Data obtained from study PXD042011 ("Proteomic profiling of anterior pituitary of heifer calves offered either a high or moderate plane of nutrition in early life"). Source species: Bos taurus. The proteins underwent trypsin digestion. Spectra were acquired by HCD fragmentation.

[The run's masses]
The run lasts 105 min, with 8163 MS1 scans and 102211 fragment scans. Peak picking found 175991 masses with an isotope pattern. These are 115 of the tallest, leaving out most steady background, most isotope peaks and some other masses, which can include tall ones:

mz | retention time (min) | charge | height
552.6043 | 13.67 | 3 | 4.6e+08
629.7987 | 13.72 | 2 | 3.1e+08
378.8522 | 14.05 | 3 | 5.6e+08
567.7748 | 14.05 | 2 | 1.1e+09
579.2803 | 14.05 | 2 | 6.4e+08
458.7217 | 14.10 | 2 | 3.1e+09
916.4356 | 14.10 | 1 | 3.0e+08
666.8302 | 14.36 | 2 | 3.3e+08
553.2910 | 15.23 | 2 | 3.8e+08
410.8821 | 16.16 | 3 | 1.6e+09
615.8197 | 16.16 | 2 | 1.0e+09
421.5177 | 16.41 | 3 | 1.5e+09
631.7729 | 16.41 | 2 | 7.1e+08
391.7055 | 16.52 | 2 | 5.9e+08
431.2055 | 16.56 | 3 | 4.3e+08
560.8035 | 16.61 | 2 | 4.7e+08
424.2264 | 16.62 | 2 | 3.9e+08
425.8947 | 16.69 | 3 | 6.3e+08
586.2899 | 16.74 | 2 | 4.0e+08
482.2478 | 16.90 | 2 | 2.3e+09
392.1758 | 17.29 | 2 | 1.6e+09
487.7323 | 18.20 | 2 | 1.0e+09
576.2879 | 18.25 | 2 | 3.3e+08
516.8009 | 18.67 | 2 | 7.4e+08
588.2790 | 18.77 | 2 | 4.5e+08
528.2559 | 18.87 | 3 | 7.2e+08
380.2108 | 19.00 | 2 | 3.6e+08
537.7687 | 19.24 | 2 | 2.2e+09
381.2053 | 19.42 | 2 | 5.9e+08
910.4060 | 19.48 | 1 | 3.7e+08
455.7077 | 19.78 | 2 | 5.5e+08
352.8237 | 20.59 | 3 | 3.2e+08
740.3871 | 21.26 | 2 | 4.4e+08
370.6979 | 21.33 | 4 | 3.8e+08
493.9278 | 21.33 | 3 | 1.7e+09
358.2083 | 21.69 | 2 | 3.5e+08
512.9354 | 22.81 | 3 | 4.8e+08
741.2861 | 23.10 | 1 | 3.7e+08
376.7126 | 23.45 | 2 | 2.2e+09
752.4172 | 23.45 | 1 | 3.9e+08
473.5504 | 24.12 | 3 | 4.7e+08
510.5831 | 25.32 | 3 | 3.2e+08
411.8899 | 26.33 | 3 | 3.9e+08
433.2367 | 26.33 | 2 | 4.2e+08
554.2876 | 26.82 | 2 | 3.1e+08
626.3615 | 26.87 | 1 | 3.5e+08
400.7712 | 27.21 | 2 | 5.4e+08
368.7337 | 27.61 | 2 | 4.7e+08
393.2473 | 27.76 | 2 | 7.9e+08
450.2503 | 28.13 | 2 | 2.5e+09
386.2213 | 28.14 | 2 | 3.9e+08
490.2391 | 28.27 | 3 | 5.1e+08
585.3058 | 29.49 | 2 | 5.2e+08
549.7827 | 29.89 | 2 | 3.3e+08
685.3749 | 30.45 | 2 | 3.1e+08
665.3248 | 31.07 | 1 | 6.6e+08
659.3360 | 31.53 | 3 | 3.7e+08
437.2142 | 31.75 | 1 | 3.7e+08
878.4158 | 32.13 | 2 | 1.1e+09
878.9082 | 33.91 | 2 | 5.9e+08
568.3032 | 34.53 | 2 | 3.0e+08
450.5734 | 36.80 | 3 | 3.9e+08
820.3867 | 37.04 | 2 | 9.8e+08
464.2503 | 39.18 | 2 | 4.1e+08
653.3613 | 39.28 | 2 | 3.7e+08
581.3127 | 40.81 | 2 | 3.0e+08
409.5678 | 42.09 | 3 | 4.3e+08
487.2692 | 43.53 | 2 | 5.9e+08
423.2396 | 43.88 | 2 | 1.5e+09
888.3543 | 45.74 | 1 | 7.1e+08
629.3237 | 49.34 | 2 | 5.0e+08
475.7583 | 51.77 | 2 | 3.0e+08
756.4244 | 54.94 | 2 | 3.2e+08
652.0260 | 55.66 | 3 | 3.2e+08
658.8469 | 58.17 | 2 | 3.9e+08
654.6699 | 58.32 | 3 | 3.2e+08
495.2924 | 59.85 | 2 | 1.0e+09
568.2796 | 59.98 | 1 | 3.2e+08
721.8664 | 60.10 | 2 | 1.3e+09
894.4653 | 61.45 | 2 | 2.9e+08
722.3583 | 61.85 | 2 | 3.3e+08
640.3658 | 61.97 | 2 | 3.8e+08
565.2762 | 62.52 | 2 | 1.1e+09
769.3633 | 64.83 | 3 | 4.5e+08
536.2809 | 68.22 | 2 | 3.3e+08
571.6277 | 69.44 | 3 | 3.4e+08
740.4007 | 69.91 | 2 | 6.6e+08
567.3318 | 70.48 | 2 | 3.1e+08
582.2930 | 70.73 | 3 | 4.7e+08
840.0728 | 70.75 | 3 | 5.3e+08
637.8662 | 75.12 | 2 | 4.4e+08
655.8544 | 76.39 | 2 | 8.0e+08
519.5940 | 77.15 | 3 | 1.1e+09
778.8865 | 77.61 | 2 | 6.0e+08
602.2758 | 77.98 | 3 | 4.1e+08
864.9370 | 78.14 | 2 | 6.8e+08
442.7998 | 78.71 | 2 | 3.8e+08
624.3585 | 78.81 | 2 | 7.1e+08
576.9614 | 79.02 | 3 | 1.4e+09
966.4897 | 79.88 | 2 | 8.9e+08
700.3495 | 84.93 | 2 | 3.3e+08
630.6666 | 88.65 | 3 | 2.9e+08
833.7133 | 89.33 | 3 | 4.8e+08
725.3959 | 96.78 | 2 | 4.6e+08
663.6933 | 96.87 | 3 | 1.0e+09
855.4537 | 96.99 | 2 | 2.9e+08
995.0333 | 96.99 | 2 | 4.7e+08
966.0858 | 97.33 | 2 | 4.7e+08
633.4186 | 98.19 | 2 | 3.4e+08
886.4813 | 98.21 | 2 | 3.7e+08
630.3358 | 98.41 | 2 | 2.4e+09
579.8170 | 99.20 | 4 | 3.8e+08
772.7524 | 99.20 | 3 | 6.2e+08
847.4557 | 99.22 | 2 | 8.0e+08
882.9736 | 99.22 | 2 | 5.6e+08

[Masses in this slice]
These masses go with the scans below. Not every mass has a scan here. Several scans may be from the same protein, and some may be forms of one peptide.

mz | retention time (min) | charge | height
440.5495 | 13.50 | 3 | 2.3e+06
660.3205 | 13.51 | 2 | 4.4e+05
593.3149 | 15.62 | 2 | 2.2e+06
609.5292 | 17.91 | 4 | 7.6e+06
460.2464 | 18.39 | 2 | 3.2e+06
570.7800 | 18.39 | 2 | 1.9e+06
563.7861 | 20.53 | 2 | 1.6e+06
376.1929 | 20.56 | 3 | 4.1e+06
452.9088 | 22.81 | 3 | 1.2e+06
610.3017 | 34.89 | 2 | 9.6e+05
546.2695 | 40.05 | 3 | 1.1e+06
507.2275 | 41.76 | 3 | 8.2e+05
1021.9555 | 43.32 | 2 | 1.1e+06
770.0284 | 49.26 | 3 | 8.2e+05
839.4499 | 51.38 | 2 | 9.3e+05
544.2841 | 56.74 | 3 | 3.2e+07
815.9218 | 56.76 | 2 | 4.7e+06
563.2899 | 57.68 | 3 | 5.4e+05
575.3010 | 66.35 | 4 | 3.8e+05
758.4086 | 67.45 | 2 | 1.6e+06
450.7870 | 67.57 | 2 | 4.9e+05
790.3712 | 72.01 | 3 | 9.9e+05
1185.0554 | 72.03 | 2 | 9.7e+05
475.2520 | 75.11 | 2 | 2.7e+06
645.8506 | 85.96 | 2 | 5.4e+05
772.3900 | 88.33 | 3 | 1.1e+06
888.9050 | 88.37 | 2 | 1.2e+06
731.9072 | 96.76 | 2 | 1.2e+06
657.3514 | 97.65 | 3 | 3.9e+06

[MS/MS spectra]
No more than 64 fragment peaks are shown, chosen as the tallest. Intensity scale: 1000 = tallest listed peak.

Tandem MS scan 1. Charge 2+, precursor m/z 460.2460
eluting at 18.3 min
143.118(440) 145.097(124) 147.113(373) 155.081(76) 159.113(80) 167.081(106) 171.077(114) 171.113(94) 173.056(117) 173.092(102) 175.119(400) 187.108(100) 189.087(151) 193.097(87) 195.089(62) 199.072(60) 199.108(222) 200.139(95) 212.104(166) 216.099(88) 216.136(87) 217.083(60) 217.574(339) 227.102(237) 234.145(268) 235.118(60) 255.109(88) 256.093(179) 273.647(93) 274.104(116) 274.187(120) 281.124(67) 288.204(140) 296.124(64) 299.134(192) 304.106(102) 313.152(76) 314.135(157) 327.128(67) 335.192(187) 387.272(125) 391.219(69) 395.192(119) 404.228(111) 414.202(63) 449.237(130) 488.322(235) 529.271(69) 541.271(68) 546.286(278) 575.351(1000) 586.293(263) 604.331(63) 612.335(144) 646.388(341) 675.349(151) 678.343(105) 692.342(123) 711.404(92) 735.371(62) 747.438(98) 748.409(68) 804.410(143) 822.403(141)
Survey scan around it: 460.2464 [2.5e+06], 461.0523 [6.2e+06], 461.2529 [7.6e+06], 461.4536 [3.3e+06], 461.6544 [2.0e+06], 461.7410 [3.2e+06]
Ions assigned:
| m/z | ion |
|---|---|
| 175.12 | y1 +R |
| 288.20 | y2 +L |
| 387.27 | y3 +V |
| 488.32 | y4 +T |
| 575.35 | y5 +S |
| 646.39 | y6 +A |
| 747.44 | y7 +T |
| 173.06 | b2 +GD |
| 274.10 | b3 +T |
| 256.09 | b3-18 |
| 327.13 | b4-18 |
Assignment: GDTASTVLR (confident, 99%)

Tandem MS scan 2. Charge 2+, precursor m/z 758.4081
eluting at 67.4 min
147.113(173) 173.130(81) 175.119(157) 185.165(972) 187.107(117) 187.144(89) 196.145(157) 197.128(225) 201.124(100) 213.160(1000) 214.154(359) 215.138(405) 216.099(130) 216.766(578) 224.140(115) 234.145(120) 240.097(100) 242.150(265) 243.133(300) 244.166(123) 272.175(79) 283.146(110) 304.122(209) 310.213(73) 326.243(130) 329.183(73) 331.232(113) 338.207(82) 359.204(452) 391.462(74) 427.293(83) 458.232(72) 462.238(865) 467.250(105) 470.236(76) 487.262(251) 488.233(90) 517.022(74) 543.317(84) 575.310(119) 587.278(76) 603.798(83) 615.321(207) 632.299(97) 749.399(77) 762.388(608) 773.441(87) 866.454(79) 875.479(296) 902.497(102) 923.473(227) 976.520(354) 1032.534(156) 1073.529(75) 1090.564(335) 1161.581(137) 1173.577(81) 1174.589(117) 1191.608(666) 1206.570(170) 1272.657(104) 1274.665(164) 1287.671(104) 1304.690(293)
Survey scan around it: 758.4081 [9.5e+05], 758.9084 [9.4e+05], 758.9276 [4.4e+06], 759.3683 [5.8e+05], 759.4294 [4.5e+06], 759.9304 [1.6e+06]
Ions assigned:
| m/z | ion |
|---|---|
| 147.11 | y1 +K |
| 234.15 | y2 +S |
| 462.24 | y4 +PM |
| 1032.53 | y9 |
| 1161.58 | y10 +E |
| 1274.67 | y11 +L |
| 242.15 | b2 +QI |
| 224.14 | b2-18 |
| 338.21 | b3-17 |
| 467.25 | b4-17 |
| 214.15 | a2 |
| 749.40 | p-18^2 |
Assignment: QILESELQIPMSK (confident, 99%)

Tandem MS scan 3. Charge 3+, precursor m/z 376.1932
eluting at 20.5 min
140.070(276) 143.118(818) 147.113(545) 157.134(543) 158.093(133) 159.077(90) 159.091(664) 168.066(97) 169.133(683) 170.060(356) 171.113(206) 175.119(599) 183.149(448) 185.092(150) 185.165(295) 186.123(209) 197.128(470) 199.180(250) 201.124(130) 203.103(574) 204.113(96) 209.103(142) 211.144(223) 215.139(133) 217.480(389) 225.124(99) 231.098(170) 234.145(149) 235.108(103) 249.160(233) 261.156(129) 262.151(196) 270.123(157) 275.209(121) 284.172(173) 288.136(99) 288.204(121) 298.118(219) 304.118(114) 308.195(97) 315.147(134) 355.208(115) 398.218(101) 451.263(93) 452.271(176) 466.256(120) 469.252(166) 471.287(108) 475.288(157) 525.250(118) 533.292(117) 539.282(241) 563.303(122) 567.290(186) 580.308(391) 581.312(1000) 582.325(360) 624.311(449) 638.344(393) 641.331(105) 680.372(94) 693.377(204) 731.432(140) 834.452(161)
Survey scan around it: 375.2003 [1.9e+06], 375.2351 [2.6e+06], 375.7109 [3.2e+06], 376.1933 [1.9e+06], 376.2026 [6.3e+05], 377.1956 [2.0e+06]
Ions assigned:
| m/z | ion |
|---|---|
| 147.11 | y1 +K |
| 284.17 | y2 +H |
| 355.21 | y3 +A |
| 469.25 | y4 +N |
| 231.10 | b2 +TE |
| 203.10 | a2 |
| 159.09 | imm. W |
Assignment: TEWQLNAHK (confident, 99%)

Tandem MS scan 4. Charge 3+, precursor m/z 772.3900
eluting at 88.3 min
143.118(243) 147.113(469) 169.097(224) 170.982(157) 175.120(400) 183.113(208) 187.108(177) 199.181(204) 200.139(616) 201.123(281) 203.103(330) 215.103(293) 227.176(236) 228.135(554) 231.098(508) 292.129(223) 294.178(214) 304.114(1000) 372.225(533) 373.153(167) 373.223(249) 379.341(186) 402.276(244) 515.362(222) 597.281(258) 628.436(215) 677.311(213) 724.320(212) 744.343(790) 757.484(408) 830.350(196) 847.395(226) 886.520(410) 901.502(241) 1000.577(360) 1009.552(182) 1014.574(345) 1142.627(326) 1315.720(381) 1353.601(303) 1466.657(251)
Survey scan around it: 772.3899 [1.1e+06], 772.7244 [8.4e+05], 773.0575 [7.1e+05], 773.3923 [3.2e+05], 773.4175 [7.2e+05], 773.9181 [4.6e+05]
Ions assigned:
| m/z | ion |
|---|---|
| 147.11 | y1 +K |
| 402.28 | y4 +AAI |
| 515.36 | y5 +L |
| 628.44 | y6 +L |
| 757.48 | y7 +E |
| 886.52 | y8 +E |
| 1014.57 | y9 +Q |
| 1142.63 | y10 +Q |
| 231.10 | b2 +TE |
| 847.40 | b7 |
| 203.10 | a2 |
Assignment: TEFNLNQYYQQEELLAAIK (confident, 99%)

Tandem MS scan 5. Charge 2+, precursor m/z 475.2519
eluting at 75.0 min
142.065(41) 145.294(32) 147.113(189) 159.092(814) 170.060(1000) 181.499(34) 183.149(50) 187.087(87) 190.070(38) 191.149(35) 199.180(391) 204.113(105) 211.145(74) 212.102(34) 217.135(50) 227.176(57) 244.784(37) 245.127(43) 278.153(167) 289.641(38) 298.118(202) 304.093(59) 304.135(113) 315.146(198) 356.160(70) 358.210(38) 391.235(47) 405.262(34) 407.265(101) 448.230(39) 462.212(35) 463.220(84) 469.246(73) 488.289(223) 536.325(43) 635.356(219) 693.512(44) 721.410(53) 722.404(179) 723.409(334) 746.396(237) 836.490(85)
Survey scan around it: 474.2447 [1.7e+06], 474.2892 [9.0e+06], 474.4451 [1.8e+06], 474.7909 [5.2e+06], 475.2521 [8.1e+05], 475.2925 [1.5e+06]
Ions assigned:
| m/z | ion |
|---|---|
| 147.11 | y1 +K |
| 278.15 | y2 +M |
| 391.24 | y3 +L |
| 488.29 | y4 +P |
| 635.36 | y5 +F |
| 315.15 | b2 +WQ |
| 462.21 | b3 +F |
| 746.40 | y6-17 |
| 298.12 | b2-17 |
| 183.15 | internal-PL-28 |
| 211.15 | internal-PL |
| 245.13 | internal-FP |
| 358.21 | internal-FPL |
| 159.09 | imm. W |
Assignment: WQFPLMK (confident, 99%)

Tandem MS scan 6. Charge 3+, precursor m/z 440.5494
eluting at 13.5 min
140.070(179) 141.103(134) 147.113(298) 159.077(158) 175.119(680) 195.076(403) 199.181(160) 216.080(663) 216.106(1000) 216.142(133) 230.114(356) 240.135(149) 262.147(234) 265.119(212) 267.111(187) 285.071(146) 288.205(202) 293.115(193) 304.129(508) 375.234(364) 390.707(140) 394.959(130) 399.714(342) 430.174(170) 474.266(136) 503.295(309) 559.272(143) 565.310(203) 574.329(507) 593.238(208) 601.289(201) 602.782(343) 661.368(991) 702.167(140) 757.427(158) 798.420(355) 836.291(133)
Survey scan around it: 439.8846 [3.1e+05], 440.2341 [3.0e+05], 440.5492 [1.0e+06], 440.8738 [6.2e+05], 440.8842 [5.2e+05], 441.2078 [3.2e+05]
Ions assigned:
| m/z | ion |
|---|---|
| 175.12 | y1 +R |
| 262.15 | y2 +S |
| 375.23 | y3 +I |
| 503.30 | y4 +Q |
| 574.33 | y5 +A |
| 661.37 | y6 +S |
| 798.42 | y7 +H |
| 399.71 | y7^2 |
| 230.11 | b2 +TQ |
| 390.71 | y7-18^2 |
| 601.29 | y10-17^2 |
| 159.08 | internal-SA |
| 265.12 | internal-YE-28 |
| 267.11 | internal-EH |
| 293.12 | internal-YE |
| 430.17 | internal-YEH |
Assignment: TQYEHSAQISR (confident, 99%)

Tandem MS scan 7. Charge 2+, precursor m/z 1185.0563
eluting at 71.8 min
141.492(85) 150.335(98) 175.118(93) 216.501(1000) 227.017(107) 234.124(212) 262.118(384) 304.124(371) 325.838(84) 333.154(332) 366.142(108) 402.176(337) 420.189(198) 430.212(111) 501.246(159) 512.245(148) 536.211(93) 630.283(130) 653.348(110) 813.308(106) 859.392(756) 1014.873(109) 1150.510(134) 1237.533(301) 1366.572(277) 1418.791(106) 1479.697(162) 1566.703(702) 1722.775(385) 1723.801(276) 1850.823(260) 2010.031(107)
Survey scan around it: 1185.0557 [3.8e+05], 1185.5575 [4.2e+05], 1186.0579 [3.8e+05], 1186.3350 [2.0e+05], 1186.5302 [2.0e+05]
Ions assigned:
| m/z | ion |
|---|---|
| 175.12 | y1 +R |
| 512.25 | y4 +SSY |
| 859.39 | y7 +PSY |
| 1150.51 | y10 +GSF |
| 1237.53 | y11 +S |
| 1366.57 | y12 +E |
| 1566.70 | y14 +SL |
| 1722.78 | y16 +GV |
| 1850.82 | y17 +Q |
| 262.12 | b2 +NF |
| 333.15 | b3 +A |
| 420.19 | b4 +S |
| 402.18 | b4-18 |
| 501.25 | b5-18 |
| 630.28 | b6-17 |
| 234.12 | a2 |
Assignment: NFASVQGVSLESGSFPSYSSYR (confident, 99%)

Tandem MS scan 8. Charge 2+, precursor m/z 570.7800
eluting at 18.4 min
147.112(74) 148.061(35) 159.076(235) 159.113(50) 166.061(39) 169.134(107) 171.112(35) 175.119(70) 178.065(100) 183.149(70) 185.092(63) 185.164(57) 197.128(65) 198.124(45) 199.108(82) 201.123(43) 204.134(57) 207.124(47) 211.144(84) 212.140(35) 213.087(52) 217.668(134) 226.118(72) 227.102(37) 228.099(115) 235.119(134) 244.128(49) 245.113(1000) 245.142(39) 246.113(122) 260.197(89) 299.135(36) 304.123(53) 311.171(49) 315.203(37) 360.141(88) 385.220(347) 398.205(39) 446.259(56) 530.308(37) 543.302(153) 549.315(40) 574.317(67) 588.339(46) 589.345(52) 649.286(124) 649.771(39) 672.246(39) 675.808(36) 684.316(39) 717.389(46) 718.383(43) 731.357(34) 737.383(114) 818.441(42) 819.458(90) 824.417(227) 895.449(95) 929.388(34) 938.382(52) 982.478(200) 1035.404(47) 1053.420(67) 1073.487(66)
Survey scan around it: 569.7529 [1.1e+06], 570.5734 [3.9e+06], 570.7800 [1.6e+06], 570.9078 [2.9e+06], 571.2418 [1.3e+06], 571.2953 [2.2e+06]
Ions assigned:
| m/z | ion |
|---|---|
| 147.11 | y1 +K |
| 260.20 | y2 +L |
| 446.26 | y4 +AD |
| 574.32 | y5 +Q |
| 737.38 | y6 +Y |
| 824.42 | y7 +S |
| 895.45 | y8 +A |
| 982.48 | y9 +S |
| 159.08 | b2 +SA |
| 246.11 | b3 +S |
| 228.10 | b3-18 |
| 299.14 | b4-18 |
Assignment: SASASYQADLK (confident, 99%)

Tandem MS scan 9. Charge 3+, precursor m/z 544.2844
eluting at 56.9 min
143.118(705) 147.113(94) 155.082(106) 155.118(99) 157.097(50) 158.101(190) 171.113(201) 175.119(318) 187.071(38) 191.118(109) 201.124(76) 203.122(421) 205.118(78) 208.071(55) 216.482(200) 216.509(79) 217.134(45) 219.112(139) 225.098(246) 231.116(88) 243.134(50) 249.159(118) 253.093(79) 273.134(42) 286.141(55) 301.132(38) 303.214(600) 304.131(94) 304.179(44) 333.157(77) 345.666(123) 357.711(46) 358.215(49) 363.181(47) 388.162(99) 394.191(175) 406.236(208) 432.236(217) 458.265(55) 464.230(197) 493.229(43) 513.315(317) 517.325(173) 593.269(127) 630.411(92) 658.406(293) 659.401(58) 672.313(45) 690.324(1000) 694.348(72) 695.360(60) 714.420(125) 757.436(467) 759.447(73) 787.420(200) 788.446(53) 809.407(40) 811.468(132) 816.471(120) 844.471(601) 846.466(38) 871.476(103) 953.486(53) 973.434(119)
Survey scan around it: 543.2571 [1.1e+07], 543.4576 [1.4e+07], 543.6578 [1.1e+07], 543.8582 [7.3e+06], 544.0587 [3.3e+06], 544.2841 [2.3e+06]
Ions assigned:
| m/z | ion |
|---|---|
| 175.12 | y1 +R |
| 363.18 | y3 +MG |
| 464.23 | y4 +T |
| 593.27 | y5 +E |
| 690.32 | y6 +P |
| 345.67 | y6^2 |
| 394.19 | y7^2 +P |
| 973.43 | y9 +EG |
| 304.18 | b2 +RF |
| 432.24 | b3 +Q |
| 658.41 | b5 +LL |
| 844.47 | b7 +EG |
| 672.31 | y6-18 |
| 630.41 | a5 |
| 816.47 | a7 |
Assignment: RFQLLEGPPETMGR (confident, 99%)

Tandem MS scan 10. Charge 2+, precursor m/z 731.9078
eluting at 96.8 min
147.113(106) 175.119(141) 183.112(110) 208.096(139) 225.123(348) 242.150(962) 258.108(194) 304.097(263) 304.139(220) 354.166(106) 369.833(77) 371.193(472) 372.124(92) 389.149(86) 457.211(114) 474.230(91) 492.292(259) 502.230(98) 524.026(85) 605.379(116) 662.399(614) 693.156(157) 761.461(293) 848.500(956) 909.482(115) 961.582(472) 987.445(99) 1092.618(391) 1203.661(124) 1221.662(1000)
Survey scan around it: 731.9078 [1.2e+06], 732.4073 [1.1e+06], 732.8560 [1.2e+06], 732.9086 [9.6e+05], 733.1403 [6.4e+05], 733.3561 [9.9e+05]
Ions assigned:
| m/z | ion |
|---|---|
| 175.12 | y1 +R |
| 492.29 | y4 +GFL |
| 605.38 | y5 +L |
| 662.40 | y6 +G |
| 761.46 | y7 +V |
| 848.50 | y8 +S |
| 961.58 | y9 +L |
| 1092.62 | y10 +M |
| 1221.66 | y11 +E |
| 242.15 | b2 +LQ |
| 371.19 | b3 +E |
| 502.23 | b4 +M |
| 1203.66 | y11-18 |
| 225.12 | b2-17 |
| 354.17 | b3-17 |
| 258.11 | internal-QE |
| 389.15 | internal-QEM |
Assignment: LQEMLSVGLGFLR (confident, 99%)

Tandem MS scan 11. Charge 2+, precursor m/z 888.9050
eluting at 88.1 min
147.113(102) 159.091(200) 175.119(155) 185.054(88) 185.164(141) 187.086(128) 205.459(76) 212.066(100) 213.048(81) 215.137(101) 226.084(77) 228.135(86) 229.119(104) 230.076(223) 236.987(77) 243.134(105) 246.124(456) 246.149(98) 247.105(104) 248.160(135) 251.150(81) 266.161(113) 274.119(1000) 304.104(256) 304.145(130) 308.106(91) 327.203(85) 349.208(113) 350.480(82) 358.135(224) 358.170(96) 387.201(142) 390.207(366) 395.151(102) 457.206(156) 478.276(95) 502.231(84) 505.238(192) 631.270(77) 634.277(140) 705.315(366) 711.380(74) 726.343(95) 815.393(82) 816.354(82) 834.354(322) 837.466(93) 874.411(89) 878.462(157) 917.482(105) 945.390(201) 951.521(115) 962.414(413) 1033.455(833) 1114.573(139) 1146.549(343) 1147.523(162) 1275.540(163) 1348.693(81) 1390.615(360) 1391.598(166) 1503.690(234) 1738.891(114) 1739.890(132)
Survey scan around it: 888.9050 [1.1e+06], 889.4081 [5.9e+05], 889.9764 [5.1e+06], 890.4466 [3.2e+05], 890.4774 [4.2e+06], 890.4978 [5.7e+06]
Ions assigned:
| m/z | ion |
|---|---|
| 175.12 | y1 +R |
| 390.21 | y4 +GSA |
| 505.24 | y5 +D |
| 634.28 | y6 +E |
| 705.32 | y7 +A |
| 834.35 | y8 +E |
| 962.41 | y9 +Q |
| 1033.46 | y10 +A |
| 1146.55 | y11 +L |
| 1390.62 | y13 +DE |
| 1503.69 | y14 +L |
| 274.12 | b2 +SW |
| 387.20 | b3 +L |
| 502.23 | b4 +D |
| 631.27 | b5 +E |
| 815.39 | b7 +LA |
| 816.35 | y8-18 |
| 945.39 | y9-17 |
| 726.34 | b6-18 |
| 246.12 | a2 |
| 215.14 | internal-EL-28 |
| 229.12 | internal-LD |
| 243.13 | internal-EL |
| 159.09 | imm. W |
Assignment: SWLDELAQEAEDGSAR (confident, 99%)

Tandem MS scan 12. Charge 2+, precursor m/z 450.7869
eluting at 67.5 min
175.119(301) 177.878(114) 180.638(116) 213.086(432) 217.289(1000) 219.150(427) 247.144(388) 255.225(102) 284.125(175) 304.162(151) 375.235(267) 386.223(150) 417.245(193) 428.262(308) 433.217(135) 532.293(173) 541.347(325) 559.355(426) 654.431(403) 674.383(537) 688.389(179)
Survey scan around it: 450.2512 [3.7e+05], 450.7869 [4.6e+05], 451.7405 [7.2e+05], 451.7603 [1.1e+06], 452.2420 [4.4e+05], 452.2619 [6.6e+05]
Ions assigned:
| m/z | ion |
|---|---|
| 175.12 | y1 +R |
| 428.26 | y4 +GVP |
| 541.35 | y5 +L |
| 654.43 | y6 +L |
| 247.14 | b2 +VF |
| 219.15 | a2 |
Assignment: VFLLGVPR (confident, 99%)

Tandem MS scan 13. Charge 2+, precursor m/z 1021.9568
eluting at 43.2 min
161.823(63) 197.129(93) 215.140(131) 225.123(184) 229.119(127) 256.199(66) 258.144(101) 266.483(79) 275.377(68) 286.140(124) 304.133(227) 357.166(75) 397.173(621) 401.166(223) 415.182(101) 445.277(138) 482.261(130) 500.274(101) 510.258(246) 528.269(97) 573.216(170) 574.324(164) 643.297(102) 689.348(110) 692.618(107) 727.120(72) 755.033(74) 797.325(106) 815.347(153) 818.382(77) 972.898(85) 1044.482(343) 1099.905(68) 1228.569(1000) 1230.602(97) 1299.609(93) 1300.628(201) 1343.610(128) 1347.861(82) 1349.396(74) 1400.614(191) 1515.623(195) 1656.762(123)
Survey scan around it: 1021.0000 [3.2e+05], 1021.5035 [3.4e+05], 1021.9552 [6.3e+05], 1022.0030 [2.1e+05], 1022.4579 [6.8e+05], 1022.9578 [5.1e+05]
Ions assigned:
| m/z | ion |
|---|---|
| 445.28 | y4 |
| 574.32 | y5 +E |
| 689.35 | y6 +D |
| 818.38 | y7 +E |
| 1044.48 | y9 +PE |
| 1228.57 | y11 +PS |
| 1343.61 | y12 +D |
| 1400.61 | y13 +G |
| 1515.62 | y14 +D |
| 415.18 | b4 |
| 528.27 | b5 +L |
| 643.30 | b6 +D |
| 815.35 | b8 +GD |
| 258.14 | y2-17 |
| 225.12 | b2-18 |
| 397.17 | b4-18 |
| 510.26 | b5-18 |
| 797.33 | b8-18 |
| 215.14 | a2 |
| 500.27 | a5 |
| 229.12 | internal-DL |
| 286.14 | internal-LGD |
| 401.17 | internal-GDLD |
Assignment: ELGDLDGDPSPEEDEGIQK (confident, 99%)

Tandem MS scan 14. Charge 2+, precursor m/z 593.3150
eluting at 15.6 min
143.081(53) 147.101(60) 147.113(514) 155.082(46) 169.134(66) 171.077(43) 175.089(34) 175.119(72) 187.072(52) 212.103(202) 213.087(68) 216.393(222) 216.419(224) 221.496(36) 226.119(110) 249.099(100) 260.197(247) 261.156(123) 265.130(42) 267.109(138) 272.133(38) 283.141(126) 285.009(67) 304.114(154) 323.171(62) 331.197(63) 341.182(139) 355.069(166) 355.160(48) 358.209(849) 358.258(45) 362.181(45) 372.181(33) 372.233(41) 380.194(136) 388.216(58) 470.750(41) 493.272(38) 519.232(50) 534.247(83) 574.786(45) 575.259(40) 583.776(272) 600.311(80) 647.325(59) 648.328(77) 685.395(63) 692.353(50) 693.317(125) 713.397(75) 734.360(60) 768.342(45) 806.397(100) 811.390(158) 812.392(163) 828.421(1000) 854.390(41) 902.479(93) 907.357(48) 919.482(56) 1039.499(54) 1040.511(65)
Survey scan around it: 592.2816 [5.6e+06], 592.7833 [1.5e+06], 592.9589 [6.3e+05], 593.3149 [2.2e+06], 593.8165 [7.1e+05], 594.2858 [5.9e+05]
Ions assigned:
| m/z | ion |
|---|---|
| 147.11 | y1 +K |
| 261.16 | y2 +N |
| 358.21 | y3 +P |
| 272.13 | b2 +RD |
| 600.31 | b5 +VTQ |
| 713.40 | b6 +L |
| 828.42 | b7 +D |
| 341.18 | y3-17 |
| 811.39 | b7-17 |
| 685.40 | a6 |
| 212.10 | internal-PN |
| 213.09 | internal-DP |
| 812.39 | b7-17 13C |
Assignment: RDVTQLDPNK (confident, 99%)

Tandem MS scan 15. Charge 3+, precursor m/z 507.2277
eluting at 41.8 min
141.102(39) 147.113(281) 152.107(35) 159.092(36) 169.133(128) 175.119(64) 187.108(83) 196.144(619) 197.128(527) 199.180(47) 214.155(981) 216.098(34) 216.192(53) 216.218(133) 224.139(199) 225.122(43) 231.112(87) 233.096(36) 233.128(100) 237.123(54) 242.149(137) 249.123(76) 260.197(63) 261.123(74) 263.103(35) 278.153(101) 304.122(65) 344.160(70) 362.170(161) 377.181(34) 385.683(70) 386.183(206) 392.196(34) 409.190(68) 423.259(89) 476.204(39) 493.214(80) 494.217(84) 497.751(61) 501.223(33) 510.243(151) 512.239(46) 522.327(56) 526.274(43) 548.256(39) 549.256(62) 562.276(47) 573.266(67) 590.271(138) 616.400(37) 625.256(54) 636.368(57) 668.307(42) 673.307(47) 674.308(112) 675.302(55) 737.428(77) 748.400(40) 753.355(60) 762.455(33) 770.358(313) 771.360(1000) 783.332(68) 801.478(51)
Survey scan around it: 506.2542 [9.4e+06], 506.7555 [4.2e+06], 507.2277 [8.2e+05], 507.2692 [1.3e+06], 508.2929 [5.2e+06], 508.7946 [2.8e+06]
Ions assigned:
| m/z | ion |
|---|---|
| 147.11 | y1 +K |
| 278.15 | y2 +M |
| 392.20 | y3 +N |
| 261.12 | y4^2 +E |
| 668.31 | y5 +F |
| 783.33 | y6 +D |
| 501.22 | y8^2 +AF |
| 590.27 | b6 |
| 526.27 | b6-64 |
| 562.28 | a6 |
Assignment: RM[+15.9949]AGSAFDFENMK (fairly confident, 90%)

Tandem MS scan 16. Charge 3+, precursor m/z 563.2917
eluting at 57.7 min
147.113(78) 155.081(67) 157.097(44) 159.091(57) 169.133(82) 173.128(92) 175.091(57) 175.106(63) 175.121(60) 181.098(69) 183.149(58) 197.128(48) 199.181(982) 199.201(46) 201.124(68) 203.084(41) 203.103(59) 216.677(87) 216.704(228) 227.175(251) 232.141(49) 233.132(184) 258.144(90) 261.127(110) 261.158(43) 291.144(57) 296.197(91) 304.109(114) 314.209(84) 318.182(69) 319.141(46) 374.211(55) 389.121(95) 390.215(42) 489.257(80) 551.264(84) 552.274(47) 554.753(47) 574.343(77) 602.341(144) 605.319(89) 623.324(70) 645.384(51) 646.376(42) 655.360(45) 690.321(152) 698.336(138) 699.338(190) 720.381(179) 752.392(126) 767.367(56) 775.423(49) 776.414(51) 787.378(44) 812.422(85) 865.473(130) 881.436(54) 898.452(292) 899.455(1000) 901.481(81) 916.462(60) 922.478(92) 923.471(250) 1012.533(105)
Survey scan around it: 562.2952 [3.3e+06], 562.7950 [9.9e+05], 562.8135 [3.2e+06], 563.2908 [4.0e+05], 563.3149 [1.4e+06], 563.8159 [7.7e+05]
Ions assigned:
| m/z | ion |
|---|---|
| 175.12 | y1 +R |
| 232.14 | y2 +G |
| 690.32 | y6 |
| 787.38 | y7 +P |
| 489.26 | b3 +[+57.0215]-RFQ |
| 602.34 | b4 +L |
| 901.48 | b7 +LEG |
| 574.34 | a4 |
Assignment: [+57.0215]-RFQLLEGPPETMGR (doubtful, 35%)

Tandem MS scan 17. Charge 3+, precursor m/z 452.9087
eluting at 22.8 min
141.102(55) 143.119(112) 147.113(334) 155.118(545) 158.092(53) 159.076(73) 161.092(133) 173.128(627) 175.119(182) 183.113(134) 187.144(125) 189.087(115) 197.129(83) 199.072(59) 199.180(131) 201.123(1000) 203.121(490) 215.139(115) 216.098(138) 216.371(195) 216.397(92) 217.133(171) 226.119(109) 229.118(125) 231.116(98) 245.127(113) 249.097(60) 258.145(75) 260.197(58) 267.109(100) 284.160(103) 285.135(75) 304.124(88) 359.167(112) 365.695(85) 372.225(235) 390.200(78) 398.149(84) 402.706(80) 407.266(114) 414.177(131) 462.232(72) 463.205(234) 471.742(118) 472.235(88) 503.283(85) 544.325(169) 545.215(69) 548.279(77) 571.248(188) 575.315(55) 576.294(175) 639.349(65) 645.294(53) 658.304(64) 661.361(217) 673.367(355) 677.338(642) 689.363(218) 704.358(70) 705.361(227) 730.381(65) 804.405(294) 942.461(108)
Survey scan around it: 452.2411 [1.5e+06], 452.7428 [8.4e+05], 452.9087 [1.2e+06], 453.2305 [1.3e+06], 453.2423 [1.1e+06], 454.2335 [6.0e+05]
Ions assigned:
| m/z | ion |
|---|---|
| 147.11 | y1 +K |
| 372.23 | y3 +PQ |
| 730.38 | y6 +SRD |
| 365.70 | y6^2 |
| 942.46 | y8 +PD |
| 189.09 | b2 +TS |
| 258.15 | y2-17 |
| 284.16 | b3-18 |
| 161.09 | a2 |
Assignment: TSLIPDSRDPQK (fairly confident, 90%)

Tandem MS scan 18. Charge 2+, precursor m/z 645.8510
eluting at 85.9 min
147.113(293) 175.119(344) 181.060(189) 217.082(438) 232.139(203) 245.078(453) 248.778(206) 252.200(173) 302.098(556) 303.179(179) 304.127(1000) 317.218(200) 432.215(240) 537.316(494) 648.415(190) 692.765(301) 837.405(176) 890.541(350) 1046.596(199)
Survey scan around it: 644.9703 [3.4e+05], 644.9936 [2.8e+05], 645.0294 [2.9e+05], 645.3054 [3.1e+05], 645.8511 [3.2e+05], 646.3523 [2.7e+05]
Ions assigned:
| m/z | ion |
|---|---|
| 147.11 | y1 +K |
| 317.22 | y3 +GI |
| 648.42 | y6 +FAI |
| 890.54 | y8 +EL |
| 245.08 | b2 +DE |
| 302.10 | b3 +G |
| 217.08 | a2 |
Assignment: DEGVELFAIGIK (confident, 99%)

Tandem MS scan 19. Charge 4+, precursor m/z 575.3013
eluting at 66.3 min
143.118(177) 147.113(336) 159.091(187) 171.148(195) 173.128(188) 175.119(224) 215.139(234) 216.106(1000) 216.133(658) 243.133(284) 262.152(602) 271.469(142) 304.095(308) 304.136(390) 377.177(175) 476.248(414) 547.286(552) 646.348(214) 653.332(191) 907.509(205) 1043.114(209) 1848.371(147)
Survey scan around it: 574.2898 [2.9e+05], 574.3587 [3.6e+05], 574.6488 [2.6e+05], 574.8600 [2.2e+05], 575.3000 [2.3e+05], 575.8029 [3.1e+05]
Ions assigned:
| m/z | ion |
|---|---|
| 175.12 | y1 +R |
| 262.15 | y2 +S |
| 377.18 | y3 +D |
| 476.25 | y4 +V |
| 547.29 | y5 +A |
| 646.35 | y6 +V |
| 653.33 | b13^2 |
Assignment: GRGPELLGSHETALFSVAVDSR (fairly confident, 90%)

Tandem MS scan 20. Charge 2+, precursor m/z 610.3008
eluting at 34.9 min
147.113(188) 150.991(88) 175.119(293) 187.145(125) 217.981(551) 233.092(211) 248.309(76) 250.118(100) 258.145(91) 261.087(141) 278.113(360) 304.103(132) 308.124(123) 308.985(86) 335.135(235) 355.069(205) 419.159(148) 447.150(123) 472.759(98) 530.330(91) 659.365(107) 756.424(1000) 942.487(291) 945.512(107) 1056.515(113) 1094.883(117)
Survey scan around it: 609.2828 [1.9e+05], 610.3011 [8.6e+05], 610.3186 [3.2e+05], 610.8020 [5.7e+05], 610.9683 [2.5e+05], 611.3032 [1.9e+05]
Ions assigned:
| m/z | ion |
|---|---|
| 175.12 | y1 +R |
| 530.33 | y4 +LIE |
| 659.37 | y5 +E |
| 756.42 | y6 +P |
| 942.49 | y8 +GE |
| 278.11 | b2 +YN |
| 335.14 | b3 +G |
| 261.09 | b2-17 |
| 447.15 | b4-17 |
| 250.12 | a2 |
Assignment: YNGEPELIER (confident, 99%)

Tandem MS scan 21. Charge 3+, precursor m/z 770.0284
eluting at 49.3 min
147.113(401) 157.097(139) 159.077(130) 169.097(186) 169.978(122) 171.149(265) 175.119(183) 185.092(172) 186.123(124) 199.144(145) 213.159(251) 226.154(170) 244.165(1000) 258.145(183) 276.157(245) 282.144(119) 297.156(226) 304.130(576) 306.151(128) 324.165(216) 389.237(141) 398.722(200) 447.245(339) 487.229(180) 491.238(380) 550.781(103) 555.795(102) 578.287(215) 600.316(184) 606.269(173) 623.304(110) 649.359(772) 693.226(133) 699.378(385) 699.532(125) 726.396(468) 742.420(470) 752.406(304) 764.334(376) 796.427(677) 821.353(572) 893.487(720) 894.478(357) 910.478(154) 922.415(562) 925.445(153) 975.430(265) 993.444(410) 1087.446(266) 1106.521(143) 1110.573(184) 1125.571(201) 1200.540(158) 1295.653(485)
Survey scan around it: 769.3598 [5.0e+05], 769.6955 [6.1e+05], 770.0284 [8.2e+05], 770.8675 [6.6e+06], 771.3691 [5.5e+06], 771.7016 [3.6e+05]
Ions assigned:
| m/z | ion |
|---|---|
| 175.12 | y1 +R |
| 491.24 | y4 +GC[+57.0215]V |
| 606.27 | y5 +D |
| 764.33 | y7 +GT |
| 821.35 | y8 +G |
| 922.42 | y9 +T |
| 993.44 | y10 +A |
| 1106.52 | y11 +L |
| 199.14 | b2 +VV |
| 1087.45 | b9 |
| 1200.54 | b10 +L |
| 975.43 | y10-18 |
| 171.15 | a2 |
Assignment: VVC[+57.0215]FNHDNTLLATGGTDGC[+57.0215]VR picked at isotope +2 (confident, 99%)

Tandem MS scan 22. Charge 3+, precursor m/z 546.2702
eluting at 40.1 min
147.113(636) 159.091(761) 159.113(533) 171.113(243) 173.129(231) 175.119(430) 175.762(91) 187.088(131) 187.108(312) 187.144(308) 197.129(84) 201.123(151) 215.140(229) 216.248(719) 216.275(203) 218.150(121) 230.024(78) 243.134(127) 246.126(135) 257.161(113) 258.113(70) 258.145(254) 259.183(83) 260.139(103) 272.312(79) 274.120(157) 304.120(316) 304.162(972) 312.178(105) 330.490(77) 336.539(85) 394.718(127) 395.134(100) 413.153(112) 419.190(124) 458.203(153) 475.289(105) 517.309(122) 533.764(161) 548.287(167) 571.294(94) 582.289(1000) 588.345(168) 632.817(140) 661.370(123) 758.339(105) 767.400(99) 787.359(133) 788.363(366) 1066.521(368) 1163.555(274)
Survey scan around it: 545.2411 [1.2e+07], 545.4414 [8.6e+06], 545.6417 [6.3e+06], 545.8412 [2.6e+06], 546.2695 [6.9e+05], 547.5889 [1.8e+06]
Ions assigned:
| m/z | ion |
|---|---|
| 147.11 | y1 +K |
| 767.40 | y6 |
| 1066.52 | y9 +PSD |
| 533.76 | y9^2 |
| 1163.56 | y10 +P |
| 582.29 | y10^2 |
| 632.82 | y11^2 +T |
| 187.11 | b2 +VS |
| 571.29 | b5 +WTP |
| 159.11 | a2 |
| 159.09 | imm. W |
Assignment: VSWTPPSDSVDRYK (fairly confident, 90%)

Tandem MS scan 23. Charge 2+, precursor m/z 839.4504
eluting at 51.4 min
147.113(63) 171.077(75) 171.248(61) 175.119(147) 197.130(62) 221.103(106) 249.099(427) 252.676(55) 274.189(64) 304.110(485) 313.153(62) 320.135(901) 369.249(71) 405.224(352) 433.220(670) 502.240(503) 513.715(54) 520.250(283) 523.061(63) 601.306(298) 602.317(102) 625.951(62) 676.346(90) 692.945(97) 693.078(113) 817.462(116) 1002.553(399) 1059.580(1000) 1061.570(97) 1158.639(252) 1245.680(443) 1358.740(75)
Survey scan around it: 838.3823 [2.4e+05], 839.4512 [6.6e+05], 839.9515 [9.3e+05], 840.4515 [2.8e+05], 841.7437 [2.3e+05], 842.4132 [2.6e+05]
Ions assigned:
| m/z | ion |
|---|---|
| 175.12 | y1 +R |
| 274.19 | y2 +V |
| 1002.55 | y9 |
| 1059.58 | y10 +G |
| 1158.64 | y11 +V |
| 1245.68 | y12 +S |
| 249.10 | b2 +[-17.0265]-QH |
| 320.14 | b3 +A |
| 433.22 | b4 +L |
| 520.25 | b5 +S |
| 676.35 | b7 +VG |
| 502.24 | b5-18 |
| 601.31 | b6-18 |
| 221.10 | a2 |
| 405.22 | a4 |
Assignment: [-17.0265]-QHALSVGPQTTTLSVR (confident, 99%)

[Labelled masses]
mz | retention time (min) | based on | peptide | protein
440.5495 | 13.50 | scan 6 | TQYEHSAQISR | SEC14L3
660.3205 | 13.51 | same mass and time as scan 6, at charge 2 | TQYEHSAQISR | SEC14L3
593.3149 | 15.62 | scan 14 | RDVTQLDPNK | FAF1
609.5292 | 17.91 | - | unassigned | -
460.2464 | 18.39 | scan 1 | GDTASTVLR | COL12A1
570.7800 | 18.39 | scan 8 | SASASYQADLK | LBR
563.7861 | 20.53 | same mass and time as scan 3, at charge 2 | TEWQLNAHK | COL12A1
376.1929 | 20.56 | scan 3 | TEWQLNAHK | COL12A1
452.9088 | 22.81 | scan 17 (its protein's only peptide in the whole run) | TSLIPDSRDPQK | AGFG2 (rests on one peptide)
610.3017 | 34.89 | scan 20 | YNGEPELIER | LBR
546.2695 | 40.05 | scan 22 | VSWTPPSDSVDRYK | COL12A1
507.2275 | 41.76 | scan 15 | RM[+15.9949]AGSAFDFENMK | GDI1
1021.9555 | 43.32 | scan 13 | ELGDLDGDPSPEEDEGIQK | CNPY3
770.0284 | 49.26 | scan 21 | VVC[+57.0215]FNHDNTLLATGGTDGC[+57.0215]VR picked at isotope +2 | PREB
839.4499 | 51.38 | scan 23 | [-17.0265]-QHALSVGPQTTTLSVR | COL12A1
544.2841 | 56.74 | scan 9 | RFQLLEGPPETMGR | GDI1
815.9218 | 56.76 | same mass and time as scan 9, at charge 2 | RFQLLEGPPETMGR | GDI1
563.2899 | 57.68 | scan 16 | [+57.0215]-RFQLLEGPPETMGR (only a guess) | GDI1, if the peptide is right
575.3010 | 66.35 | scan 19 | GRGPELLGSHETALFSVAVDSR | PREB
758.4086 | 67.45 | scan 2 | QILESELQIPMSK | FAF1
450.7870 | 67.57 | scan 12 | VFLLGVPR | B3GNT9
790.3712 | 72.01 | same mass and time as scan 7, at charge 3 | NFASVQGVSLESGSFPSYSSYR | COL12A1
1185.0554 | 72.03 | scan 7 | NFASVQGVSLESGSFPSYSSYR | COL12A1
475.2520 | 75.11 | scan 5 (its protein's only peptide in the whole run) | WQFPLMK | MT-ND2 (rests on one peptide)
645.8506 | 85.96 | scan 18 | DEGVELFAIGIK | COL12A1
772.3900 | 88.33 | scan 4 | TEFNLNQYYQQEELLAAIK | COL12A1
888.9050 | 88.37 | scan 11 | SWLDELAQEAEDGSAR | MTDH
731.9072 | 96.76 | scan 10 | LQEMLSVGLGFLR | MTDH
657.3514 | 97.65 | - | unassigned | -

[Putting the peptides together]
- Scans 1, 3, 4, 7, 18, 22 and 23: 7 peptides of Collagen alpha-1(XII) chain (COL12A1, F1N401). These scans cover residues 190-208, 377-392, 863-871, 1249-1257, 1325-1336, 1403-1416 and 2535-2556 of its 3065 residues.
- Scans 2 and 14: 2 peptides of FAS-associated factor 1 (FAF1, Q29RM7). These scans cover residues 127-139 and 622-631 of its 650 residues.
- Scans 8 and 20: 2 peptides of Delta(14)-sterol reductase LBR (LBR, A0AAA9TNW6). These scans cover residues 115-125 and 155-164 of its 639 residues.
- Scans 9 and 15: 2 peptides of Rab GDP dissociation inhibitor alpha (GDI1, P21856). These scans cover residues 55-68 and 423-435 of its 447 residues. Scan 16 may belong here too.
- Scans 10 and 11: 2 peptides of Metadherin (MTDH, Q24JZ4). These scans cover residues 5-33 of its 583 residues.
- Scans 19 and 21: 2 peptides of Prolactin regulatory element-binding protein (PREB, A0AAA9RV38). These scans cover residues 160-180 and 357-378 of its 456 residues.